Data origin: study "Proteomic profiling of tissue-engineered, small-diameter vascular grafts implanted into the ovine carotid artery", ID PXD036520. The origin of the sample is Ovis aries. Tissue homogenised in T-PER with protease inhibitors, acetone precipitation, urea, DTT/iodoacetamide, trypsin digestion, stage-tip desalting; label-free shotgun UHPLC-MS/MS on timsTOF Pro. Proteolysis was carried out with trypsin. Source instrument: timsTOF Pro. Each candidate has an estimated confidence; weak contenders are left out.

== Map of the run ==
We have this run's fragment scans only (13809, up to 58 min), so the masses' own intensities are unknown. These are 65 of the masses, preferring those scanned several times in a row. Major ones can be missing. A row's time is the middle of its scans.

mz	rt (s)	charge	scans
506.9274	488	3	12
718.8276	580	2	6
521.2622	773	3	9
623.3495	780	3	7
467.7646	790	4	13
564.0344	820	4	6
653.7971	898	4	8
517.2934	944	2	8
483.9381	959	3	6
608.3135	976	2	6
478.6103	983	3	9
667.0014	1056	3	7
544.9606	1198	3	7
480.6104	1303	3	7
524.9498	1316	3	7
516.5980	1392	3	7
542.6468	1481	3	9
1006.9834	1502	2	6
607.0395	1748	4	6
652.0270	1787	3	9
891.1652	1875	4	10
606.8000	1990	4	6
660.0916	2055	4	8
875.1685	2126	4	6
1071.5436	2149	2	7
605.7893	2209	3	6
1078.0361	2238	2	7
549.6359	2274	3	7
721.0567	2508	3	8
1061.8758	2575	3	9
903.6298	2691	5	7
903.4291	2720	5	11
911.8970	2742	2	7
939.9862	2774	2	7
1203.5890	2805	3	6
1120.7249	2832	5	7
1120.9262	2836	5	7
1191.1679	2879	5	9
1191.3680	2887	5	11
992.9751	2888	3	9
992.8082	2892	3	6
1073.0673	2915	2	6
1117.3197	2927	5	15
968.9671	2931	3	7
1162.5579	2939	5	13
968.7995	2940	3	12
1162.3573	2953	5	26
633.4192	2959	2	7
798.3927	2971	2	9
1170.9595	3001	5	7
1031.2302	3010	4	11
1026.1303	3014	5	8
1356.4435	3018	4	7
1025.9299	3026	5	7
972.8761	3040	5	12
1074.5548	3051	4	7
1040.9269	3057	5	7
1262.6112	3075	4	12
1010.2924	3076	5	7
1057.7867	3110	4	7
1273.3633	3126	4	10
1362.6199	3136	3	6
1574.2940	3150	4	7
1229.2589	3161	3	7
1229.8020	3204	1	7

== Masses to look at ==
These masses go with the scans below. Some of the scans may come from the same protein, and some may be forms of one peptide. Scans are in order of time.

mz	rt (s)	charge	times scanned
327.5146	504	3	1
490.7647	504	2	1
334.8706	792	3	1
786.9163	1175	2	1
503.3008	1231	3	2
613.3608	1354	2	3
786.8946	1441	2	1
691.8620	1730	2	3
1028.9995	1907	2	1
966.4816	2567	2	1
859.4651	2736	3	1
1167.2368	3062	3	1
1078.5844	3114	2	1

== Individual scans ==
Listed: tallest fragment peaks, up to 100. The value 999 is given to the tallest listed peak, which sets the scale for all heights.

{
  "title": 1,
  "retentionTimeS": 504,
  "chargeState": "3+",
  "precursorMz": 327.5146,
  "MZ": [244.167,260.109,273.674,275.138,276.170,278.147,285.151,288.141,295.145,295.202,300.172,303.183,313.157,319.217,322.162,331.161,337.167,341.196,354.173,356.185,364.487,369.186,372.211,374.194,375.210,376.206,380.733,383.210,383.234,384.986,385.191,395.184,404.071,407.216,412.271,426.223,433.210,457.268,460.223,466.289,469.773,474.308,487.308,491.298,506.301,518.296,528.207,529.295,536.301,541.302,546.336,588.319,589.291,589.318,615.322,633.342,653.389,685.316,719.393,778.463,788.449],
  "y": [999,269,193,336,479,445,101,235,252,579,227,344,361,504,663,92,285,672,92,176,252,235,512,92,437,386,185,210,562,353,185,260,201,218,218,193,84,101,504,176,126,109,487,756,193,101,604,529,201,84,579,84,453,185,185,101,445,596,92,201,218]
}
Top candidate: DSKFKMPK
Confidence: 0.75
Other possibilities: something else [0.25]
Peak identities: 244.167 y2 | 460.223 b4-H2O | 375.210 y3 | 369.186 b6^2 | 778.463 y6 | 633.342 y5-NH3 | 331.161 b3 | 588.319 b5-H2O

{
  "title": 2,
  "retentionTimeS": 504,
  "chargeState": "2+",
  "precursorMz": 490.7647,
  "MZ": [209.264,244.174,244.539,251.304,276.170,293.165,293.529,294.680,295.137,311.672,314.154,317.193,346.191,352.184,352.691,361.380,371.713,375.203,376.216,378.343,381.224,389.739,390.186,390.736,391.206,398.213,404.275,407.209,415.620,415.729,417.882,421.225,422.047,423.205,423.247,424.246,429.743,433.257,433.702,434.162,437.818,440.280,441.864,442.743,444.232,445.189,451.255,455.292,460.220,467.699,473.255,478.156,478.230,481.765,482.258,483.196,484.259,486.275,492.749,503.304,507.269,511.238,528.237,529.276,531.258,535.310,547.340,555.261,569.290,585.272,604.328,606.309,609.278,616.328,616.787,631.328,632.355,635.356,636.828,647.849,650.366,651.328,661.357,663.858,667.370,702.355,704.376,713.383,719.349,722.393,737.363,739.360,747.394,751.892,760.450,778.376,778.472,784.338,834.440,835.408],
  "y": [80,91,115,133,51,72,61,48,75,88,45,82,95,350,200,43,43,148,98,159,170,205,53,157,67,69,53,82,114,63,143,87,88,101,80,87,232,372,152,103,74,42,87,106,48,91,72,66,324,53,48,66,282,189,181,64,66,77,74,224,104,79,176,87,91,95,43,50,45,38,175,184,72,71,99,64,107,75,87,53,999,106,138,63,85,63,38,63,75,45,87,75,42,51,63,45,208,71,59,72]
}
Top candidate: DSKFKMPK
Confidence: 0.99
Other possibilities: none in contention
Peak identities: 650.366 y5 | 433.257 y7^2 | 460.220 b4-H2O | 478.230 b4 | 503.304 y4 | 778.472 y6 | 389.739 y6^2 | 481.765 parent-H2O^2 | 482.258 parent-NH3^2 | 381.224 y6-NH3^2 | 375.203 y3 | 535.310 int KFKM | 424.246 y7-H2O^2 | 737.363 b6 | 407.209 int FKM | 486.275 y4-NH3 | 719.349 b6-H2O

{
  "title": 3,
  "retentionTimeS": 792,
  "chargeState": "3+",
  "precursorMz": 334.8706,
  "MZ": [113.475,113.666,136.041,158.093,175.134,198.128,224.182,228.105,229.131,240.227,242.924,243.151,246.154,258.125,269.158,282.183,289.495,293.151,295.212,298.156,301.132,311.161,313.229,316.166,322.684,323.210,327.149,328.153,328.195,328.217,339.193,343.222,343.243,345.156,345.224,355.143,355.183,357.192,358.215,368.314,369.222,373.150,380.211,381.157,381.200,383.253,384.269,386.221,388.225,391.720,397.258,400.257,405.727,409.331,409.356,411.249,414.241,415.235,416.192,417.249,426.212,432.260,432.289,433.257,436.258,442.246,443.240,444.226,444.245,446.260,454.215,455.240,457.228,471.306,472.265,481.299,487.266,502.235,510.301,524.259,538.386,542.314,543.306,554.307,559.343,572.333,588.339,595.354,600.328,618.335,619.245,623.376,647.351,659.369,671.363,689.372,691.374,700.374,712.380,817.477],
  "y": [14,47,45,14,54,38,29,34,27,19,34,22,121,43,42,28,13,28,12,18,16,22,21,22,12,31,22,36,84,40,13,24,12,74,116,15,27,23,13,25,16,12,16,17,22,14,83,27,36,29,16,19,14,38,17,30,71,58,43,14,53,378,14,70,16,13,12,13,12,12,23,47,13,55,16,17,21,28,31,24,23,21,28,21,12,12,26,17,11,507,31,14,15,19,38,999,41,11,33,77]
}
Top candidate: ALKAWSVAR picked at isotope +1
Confidence: 0.90
Other possibilities: none in contention
Peak identities: 689.372 y6 | 618.335 y5 | 432.260 y4 | 246.154 y2 | 345.224 y3 | 328.195 y3-NH3 | 817.477 y7 | 345.156 int AWS | 414.241 b8^2 | 415.235 y4-NH3 | 258.125 int AW | 671.363 y6-H2O | 229.131 y2-NH3 | 386.221 int KAW | 313.229 b3 | 158.093 y1-NH3 | 405.727 b8-NH3^2 | 444.226 int AWSV | 295.212 b3-H2O | 600.328 y5-H2O

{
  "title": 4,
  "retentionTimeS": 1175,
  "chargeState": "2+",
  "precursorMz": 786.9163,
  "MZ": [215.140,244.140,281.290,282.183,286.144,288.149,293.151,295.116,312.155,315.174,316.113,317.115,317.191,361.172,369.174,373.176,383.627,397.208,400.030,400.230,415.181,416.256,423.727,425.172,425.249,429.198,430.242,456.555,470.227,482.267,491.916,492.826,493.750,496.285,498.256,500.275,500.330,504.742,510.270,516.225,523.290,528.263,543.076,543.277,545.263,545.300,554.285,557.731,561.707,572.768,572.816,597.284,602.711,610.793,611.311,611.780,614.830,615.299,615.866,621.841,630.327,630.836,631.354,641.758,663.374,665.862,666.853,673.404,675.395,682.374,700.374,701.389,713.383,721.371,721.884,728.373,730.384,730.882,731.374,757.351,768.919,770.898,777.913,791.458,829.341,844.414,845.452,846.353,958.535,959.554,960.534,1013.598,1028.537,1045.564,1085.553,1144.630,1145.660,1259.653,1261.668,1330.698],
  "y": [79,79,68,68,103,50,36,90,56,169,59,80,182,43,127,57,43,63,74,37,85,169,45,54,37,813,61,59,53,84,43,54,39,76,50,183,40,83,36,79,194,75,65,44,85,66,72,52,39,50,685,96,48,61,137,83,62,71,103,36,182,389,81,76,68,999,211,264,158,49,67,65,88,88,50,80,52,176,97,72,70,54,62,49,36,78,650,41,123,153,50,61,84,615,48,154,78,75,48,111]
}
Top candidate: LEADVSLGDKEVAAR
Confidence: 0.99
Other possibilities: none in contention
Peak identities: 665.862 y13^2 | 429.198 b4 | 572.816 y11^2 | 845.452 y8 | 1045.564 y10 | 673.404 y6 | 523.290 y10^2 | 500.275 a5 | 317.191 y3 | 630.327 y12^2 | 416.256 y4 | 1144.630 y11 | 958.535 y9 | 1330.698 y13 | 597.284 b6-H2O | 721.371 y14-H2O^2 | 415.181 int EADV | 1028.537 b10 | 728.373 b7 | 215.140 a2 | 528.263 b5 | 1259.653 y12 | 615.299 b6 | 545.300 y5 | 777.913 parent-H2O^2 | 316.113 int EAD | 730.384 y14^2

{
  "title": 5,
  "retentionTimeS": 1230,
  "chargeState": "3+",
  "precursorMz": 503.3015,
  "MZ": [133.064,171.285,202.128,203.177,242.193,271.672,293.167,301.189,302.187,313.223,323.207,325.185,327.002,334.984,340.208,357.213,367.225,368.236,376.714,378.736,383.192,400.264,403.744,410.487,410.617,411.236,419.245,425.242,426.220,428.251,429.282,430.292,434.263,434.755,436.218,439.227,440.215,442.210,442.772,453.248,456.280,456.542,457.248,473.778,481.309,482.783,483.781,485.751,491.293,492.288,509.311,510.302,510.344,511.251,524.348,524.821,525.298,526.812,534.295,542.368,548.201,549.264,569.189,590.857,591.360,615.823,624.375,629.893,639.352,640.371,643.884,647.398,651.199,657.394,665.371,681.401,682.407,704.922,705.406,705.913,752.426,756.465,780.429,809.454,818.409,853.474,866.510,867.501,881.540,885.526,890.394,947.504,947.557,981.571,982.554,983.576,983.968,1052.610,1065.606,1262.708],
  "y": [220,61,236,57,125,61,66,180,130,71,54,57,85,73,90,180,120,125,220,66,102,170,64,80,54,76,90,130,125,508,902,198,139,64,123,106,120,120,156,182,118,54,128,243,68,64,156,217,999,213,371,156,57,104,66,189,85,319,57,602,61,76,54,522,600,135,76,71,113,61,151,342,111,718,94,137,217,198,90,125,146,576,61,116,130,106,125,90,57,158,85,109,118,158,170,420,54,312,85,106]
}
Top candidate: VDIKAPQVDIKGPK
Confidence: 0.99
Other possibilities: none in contention
Peak identities: 491.293 y9^2 | 429.282 y4 | 657.394 y6 | 542.368 y5 | 591.360 y11^2+i | 756.465 y7 | 590.857 y11^2 | 428.251 int DIKA | 509.311 b5-H2O | 647.398 y12^2 | 526.812 y10^2 | 1052.610 y10 | 376.714 b7^2 | 704.922 y13^2 | 301.189 y3 | 357.213 int DIK | 981.571 y9 | 442.772 y8^2 | 510.302 b5-NH3 | 752.426 b7 | 681.401 b13^2 | 866.510 y8-H2O | 440.215 int PQVD | 456.280 b4 | 867.501 y8-NH3 | 624.375 b6 | 313.223 int IKA | 378.736 y7^2 | 482.783 y9-NH3^2 | 640.371 y6-NH3 | 325.185 int PQV

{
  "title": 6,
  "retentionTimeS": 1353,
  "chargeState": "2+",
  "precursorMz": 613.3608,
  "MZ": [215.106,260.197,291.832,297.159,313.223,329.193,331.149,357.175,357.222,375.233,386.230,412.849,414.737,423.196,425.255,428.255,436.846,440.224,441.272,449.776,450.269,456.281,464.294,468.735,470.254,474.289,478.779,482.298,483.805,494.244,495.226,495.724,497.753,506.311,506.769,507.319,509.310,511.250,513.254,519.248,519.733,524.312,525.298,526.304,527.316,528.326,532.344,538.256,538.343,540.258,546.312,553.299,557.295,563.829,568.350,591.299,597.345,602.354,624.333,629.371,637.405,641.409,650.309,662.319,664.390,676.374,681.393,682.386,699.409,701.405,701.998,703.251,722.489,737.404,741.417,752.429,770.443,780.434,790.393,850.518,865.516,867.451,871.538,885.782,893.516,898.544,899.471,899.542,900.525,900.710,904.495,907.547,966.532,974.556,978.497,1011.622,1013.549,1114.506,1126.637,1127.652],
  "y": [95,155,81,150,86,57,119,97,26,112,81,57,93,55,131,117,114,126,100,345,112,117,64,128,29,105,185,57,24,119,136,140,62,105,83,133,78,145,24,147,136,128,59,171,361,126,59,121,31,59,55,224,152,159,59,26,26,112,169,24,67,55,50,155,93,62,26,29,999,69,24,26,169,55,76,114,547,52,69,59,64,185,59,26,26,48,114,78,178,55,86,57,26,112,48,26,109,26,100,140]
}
Against scan 5, this peptide measures about 282.18 Da lighter. The peaks in common include that scan's b4 and b7. Moved by the same mass, divided by the ion's charge: that scan's y5 to 260.197 (y2 here), y7 to 474.289 (y4 here), y9 to 699.409 (y6 here), y10 to 770.443 (y7 here), y11^2 to 449.776 (y8^2 here).
Top candidate: VDIKAPQVDIK
Confidence: 0.99
Other possibilities: none in contention
Peak identities: 699.409 y6 | 770.443 y7 | 527.316 b5 | 449.776 y8^2 | 553.299 int PQVDI | 563.829 y10^2 | 260.197 y2 | 425.255 int KAPQ | 428.255 int DIKA | 456.281 b4 | 752.429 b7 | 602.354 y5 | 474.289 y4 | 506.311 y9^2 | 1126.637 y10 | 215.106 b2 | 313.223 int IKA | 509.310 b5-H2O | 898.544 y8 | 682.386 y6-NH3 | 681.393 y6-H2O | 966.532 b9 | 1011.622 y9

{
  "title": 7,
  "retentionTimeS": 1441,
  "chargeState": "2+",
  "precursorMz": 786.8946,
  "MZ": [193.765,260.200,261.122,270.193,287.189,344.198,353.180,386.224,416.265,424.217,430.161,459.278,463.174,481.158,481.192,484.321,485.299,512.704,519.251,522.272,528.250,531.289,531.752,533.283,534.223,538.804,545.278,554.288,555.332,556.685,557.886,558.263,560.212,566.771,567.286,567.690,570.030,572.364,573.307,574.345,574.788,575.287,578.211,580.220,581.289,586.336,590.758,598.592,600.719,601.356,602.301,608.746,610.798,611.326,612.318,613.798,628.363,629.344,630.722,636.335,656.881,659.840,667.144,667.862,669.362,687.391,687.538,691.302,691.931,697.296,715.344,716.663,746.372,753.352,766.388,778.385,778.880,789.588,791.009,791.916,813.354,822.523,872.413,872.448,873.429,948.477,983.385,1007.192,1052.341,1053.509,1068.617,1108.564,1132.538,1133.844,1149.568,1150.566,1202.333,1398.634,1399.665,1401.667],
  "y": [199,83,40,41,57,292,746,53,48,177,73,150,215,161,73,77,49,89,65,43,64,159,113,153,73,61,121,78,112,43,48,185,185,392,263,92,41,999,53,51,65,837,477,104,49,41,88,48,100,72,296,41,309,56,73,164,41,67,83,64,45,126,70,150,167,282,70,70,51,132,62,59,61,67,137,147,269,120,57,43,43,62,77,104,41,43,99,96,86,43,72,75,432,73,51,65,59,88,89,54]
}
Top candidate: [-17.0265]-QQLAPYSDDLRQR
Confidence: 0.90
Other possibilities: none in contention
Peak identities: 572.364 y4 | 575.287 y9^2 | 353.180 b3 | 578.211 int PYSDD | 1132.538 y9-NH3 | 566.771 y9-NH3^2 | 610.798 y10^2 | 602.301 y10-NH3^2 | 687.391 y5 | 778.880 parent-NH3^2+i | 424.217 b4 | 481.158 int YSDD | 459.278 y3 | 778.385 parent-NH3^2 | 555.332 y4-NH3 | 872.413 y7-NH3 | 753.352 b7-H2O | 1150.566 y9+i | 1149.568 y9

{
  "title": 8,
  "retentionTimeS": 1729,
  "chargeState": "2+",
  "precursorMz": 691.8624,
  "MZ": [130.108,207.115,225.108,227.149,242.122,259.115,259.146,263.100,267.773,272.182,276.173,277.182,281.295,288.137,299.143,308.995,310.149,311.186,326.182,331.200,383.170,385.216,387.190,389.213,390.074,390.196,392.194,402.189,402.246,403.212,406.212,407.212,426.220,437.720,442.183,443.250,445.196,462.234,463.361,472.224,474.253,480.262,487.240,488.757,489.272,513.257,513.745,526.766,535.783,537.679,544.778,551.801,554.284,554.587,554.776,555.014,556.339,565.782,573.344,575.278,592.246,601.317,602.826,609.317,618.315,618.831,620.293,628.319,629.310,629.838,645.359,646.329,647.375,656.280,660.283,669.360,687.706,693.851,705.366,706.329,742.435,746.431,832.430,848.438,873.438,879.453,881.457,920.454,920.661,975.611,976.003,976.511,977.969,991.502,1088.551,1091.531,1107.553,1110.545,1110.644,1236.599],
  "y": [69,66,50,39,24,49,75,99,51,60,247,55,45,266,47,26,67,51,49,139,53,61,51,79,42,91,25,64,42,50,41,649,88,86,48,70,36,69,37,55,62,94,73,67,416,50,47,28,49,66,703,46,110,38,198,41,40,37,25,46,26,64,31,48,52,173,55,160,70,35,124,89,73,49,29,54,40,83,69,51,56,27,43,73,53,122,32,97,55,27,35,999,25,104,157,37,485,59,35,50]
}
Top candidate: FKMPSFGVSAPSK
Confidence: 0.99
Other possibilities: none in contention
Peak identities: 976.511 y10 | 407.212 b3 | 1107.553 y11 | 489.272 y5 | 276.173 b2 | 628.319 y7-NH3 | 331.200 y3 | 645.359 y7 | 879.453 y9 | 554.284 y11^2 | 259.146 b2-NH3 | 487.240 b4-NH3 | 488.757 y10^2 | 385.216 y4-NH3 | 618.315 y12^2 | 1236.599 b12 | 609.317 y12-H2O^2 | 526.766 b10^2

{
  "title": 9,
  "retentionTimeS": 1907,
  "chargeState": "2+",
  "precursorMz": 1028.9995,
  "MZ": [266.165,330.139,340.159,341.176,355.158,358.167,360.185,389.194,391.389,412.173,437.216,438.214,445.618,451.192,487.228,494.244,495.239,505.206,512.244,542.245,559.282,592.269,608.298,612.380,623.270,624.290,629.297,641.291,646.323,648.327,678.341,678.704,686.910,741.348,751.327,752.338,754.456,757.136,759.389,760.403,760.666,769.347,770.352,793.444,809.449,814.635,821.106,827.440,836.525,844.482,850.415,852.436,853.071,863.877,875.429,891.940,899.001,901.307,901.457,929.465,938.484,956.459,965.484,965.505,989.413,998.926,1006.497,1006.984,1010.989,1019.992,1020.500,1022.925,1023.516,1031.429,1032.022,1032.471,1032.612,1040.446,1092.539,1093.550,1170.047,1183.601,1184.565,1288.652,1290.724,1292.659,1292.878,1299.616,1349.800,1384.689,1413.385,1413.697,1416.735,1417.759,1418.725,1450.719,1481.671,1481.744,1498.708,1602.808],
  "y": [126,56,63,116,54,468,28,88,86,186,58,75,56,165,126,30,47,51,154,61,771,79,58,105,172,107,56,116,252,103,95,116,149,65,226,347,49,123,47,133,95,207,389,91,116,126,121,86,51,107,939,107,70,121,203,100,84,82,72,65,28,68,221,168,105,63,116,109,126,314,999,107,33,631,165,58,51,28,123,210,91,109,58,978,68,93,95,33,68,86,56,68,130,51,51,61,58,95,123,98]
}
Top candidate: AGAGTPGEQPVAFDLSPEASR
Confidence: 0.99
Other possibilities: none in contention
Peak identities: 1020.500 parent-NH3^2 | 1288.652 y12 | 850.415 y16^2 | 559.282 y5 | 358.167 b5 | 1019.992 parent-H2O^2 | 646.323 y6 | 751.327 b9-H2O | 965.484 b11 | 769.347 b9 | 623.270 b8-H2O | 512.244 b7 | 1416.735 y13 | 1092.539 y10 | 1498.708 b16 | 641.291 b8 | 891.940 y17-H2O^2 | 1602.808 y15 | 956.459 y19-NH3^2 | 741.348 a9 | 929.465 y18^2 | 340.159 b5-H2O | 437.216 b6-H2O | 1481.671 b16-NH3 | 629.297 y6-NH3 | 759.389 y7 | 494.244 b7-H2O

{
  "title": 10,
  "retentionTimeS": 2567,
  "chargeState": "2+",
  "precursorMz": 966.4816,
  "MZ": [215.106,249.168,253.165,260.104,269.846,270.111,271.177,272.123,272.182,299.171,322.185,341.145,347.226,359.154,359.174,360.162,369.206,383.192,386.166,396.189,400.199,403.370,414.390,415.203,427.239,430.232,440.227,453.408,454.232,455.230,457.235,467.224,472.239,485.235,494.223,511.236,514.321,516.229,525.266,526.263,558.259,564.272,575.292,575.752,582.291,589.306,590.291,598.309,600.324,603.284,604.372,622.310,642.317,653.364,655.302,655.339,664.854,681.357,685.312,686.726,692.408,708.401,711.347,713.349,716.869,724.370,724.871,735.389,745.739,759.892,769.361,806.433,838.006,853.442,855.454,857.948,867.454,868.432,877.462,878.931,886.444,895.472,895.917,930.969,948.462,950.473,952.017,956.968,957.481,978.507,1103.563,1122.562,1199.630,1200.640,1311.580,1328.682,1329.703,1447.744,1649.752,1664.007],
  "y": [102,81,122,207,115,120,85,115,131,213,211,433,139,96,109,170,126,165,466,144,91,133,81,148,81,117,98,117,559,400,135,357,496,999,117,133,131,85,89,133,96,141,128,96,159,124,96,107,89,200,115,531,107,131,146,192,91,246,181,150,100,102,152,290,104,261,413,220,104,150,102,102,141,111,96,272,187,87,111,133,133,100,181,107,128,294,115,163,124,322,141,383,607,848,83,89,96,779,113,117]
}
Top candidate: AAGVDAPVEGSTAALGGWFR
Confidence: 0.99
Other possibilities: none in contention
Peak identities: 485.235 b6 | 1447.744 y14 | 622.310 y5 | 724.871 y14^2+i | 1122.562 y11 | 467.224 b6-H2O | 978.507 y9 | 724.370 y14^2 | 681.357 b8 | 735.389 y6 | 299.171 b4 | 322.185 y2 | 383.192 int VDAP | 582.291 b7 | 759.892 y15^2 | 396.189 b5-H2O | 564.272 b7-H2O | 886.444 y18-H2O^2 | 653.364 a8 | 957.481 parent-H2O^2 | 272.123 int GVD | 877.462 y8 | 930.969 y19^2 | 806.433 y7 | 271.177 a4

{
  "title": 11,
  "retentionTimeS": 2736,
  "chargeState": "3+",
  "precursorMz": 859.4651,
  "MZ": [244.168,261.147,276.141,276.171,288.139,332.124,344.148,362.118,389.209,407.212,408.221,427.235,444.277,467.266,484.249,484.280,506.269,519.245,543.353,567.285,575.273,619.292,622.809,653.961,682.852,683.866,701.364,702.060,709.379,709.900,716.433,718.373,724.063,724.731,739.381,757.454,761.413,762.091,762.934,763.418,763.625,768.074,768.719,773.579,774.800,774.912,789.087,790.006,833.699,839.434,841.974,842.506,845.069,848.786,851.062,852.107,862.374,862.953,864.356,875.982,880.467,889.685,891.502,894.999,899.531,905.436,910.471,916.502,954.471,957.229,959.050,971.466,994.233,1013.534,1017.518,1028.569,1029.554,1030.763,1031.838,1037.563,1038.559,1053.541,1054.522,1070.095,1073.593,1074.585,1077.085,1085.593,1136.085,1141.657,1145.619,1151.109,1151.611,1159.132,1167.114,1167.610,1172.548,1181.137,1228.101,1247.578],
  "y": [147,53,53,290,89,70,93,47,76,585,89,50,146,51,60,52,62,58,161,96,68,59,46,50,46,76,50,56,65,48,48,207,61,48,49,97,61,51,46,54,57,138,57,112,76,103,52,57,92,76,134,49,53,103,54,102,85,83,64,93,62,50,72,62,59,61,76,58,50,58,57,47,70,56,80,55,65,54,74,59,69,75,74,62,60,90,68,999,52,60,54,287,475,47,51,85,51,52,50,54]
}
Compared with scan 8, the neutral mass is about 1193.66 Da heavier. The peaks in common include scan 8's b2 and b3. Moved by the same mass, divided by the ion's charge: that scan's y10^2 to 1085.593 (y22^2 here), y11^2 to 1151.109 (y23^2 here).
Top candidate: FKMPSFGVSAPSKAIEAAVDVSLPK
Confidence: 0.99
Other possibilities: none in contention
Peak identities: 1085.593 y22^2 | 407.212 b3 | 1151.611 y23^2+i | 276.171 b2 | 1151.109 y23^2 | 718.373 b14^2 | 543.353 y5 | 244.168 y2 | 444.277 y4 | 841.974 y17^2 | 774.912 b15^2 | 757.454 y7 | 1167.610 b23^2+i | 1017.518 b20^2 | 839.434 b16^2 | 910.471 b18^2 | 891.502 y18^2 | 1077.085 y22-NH3^2 | 709.379 b14-H2O^2 | 506.269 y10-NH3^2 | 724.063 y22^3 | 1141.657 y11 | 899.531 y9 | 1028.569 y10 | 1167.114 b23^2 | 682.852 b13^2 | 762.934 y15^2

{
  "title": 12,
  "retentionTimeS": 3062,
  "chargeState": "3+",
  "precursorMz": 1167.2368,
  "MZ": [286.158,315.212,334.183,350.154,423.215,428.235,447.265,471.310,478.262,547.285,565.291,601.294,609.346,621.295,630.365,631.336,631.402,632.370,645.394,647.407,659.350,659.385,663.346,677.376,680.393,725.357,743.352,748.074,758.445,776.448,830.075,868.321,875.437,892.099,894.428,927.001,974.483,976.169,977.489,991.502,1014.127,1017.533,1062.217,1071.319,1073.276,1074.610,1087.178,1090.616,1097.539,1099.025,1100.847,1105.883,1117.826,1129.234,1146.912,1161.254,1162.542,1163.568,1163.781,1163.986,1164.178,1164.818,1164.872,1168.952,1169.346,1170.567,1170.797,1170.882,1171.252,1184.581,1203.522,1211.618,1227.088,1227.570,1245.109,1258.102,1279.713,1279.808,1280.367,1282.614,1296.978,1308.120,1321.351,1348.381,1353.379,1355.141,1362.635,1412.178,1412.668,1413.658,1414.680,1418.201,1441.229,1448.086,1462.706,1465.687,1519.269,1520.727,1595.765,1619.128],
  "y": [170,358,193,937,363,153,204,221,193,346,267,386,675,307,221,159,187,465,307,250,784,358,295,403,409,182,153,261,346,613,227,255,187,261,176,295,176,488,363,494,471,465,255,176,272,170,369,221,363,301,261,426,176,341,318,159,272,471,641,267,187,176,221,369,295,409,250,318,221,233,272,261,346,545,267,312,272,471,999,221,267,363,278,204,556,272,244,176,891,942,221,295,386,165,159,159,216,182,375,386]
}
Top candidate: MAFLTIVC[+57.0215]LEEMNDMEQNLKPC[+57.0215]LQIYAPK
Confidence: 0.90
Other possibilities: none in contention
Peak identities: 350.154 b3 | 659.350 b6-H2O | 609.346 y10^2 | 776.448 b7 | 677.376 b6 | 1362.635 y22^2 | 1282.614 y21^2 | 478.262 y4 | 974.483 y16^2 | 1412.178 y23^2

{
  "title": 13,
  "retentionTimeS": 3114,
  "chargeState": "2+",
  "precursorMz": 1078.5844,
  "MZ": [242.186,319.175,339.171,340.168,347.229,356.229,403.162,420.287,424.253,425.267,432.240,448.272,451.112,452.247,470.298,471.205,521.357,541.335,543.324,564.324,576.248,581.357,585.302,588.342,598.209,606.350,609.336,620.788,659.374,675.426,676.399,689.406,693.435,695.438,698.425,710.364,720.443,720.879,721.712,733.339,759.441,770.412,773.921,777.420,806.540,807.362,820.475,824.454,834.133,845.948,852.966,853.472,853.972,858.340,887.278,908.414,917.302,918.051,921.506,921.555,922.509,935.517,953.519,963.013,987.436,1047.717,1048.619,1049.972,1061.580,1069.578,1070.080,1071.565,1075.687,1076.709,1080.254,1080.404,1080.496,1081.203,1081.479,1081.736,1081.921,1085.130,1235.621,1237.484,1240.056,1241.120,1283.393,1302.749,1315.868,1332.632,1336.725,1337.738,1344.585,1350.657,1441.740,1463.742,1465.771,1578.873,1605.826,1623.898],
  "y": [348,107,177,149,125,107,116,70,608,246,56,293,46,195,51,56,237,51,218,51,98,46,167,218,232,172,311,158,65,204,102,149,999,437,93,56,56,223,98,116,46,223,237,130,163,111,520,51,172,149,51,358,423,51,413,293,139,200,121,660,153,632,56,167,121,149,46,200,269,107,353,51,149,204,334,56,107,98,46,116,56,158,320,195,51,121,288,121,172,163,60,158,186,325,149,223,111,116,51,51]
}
Top candidate: [-17.0265]-QLNLKLLDNWDTLASTLSK
Confidence: 0.99
Other possibilities: none in contention
Peak identities: 693.435 b6 | 921.555 b8 | 935.517 y9 | 820.475 y8 | 1070.080 parent-NH3^2 | 1350.657 y12 | 1235.621 y11 | 448.272 y4 | 1463.742 y13 | 588.342 y6-H2O | 675.426 b6-H2O | 452.247 b4 | 339.171 b3 | 606.350 y6 | 1332.632 y12-H2O | 845.948 b15-H2O^2 | 347.229 y3 | 403.162 int WDT | 356.229 int NLK | 1069.578 parent-H2O^2 | 676.399 b6-NH3 | 710.364 b12-H2O^2 | 953.519 b17-NH3^2 | 470.298 int KLLD | 852.966 y15^2

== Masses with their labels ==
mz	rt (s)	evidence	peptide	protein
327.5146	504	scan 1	DSKFKMPK (uncertain)	PDZ domain-containing protein (A0A835ZS56), if the peptide is right
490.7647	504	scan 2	DSKFKMPK	PDZ domain-containing protein (A0A835ZS56)
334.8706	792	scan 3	ALKAWSVAR picked at isotope +1	ALB
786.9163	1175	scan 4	LEADVSLGDKEVAAR	PDZ domain-containing protein (A0A835ZS56)
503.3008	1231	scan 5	VDIKAPQVDIKGPK	PDZ domain-containing protein (A0A835ZS56)
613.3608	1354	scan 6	VDIKAPQVDIK	PDZ domain-containing protein (A0A835ZS56)
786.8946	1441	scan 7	[-17.0265]-QQLAPYSDDLRQR	APOA1 of Bos taurus, a contaminant
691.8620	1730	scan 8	FKMPSFGVSAPSK	PDZ domain-containing protein (A0A835ZS56)
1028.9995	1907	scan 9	AGAGTPGEQPVAFDLSPEASR	PDZ domain-containing protein (A0A835ZS56)
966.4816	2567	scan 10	AAGVDAPVEGSTAALGGWFR	PDZ domain-containing protein (A0A835ZS56)
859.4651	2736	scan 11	FKMPSFGVSAPSKAIEAAVDVSLPK	PDZ domain-containing protein (A0A835ZS56)
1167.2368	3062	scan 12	MAFLTIVC[+57.0215]LEEMNDMEQNLKPC[+57.0215]LQIYAPK	Gamma-interferon-inducible lysosomal thiol reductase (A0A836D2L9)
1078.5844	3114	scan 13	[-17.0265]-QLNLKLLDNWDTLASTLSK	APOA1 of Bos taurus, a contaminant

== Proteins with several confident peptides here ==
- Scans 2, 4, 5, 6, 8, 9, 10 and 11: 8 peptides of PDZ domain-containing protein (JEQ12_008109, A0A835ZS56). These scans cover residues 691-704, 737-784, 3517-3536 and 3767-3787 of its 4106 residues. Scan 1 may belong here too.
- Scans 7 and 13: 2 peptides of Apolipoprotein A-I (APOA1, P15497, Bos taurus), a common contaminant. These scans cover residues 64-82 and 184-196 of its 265 residues.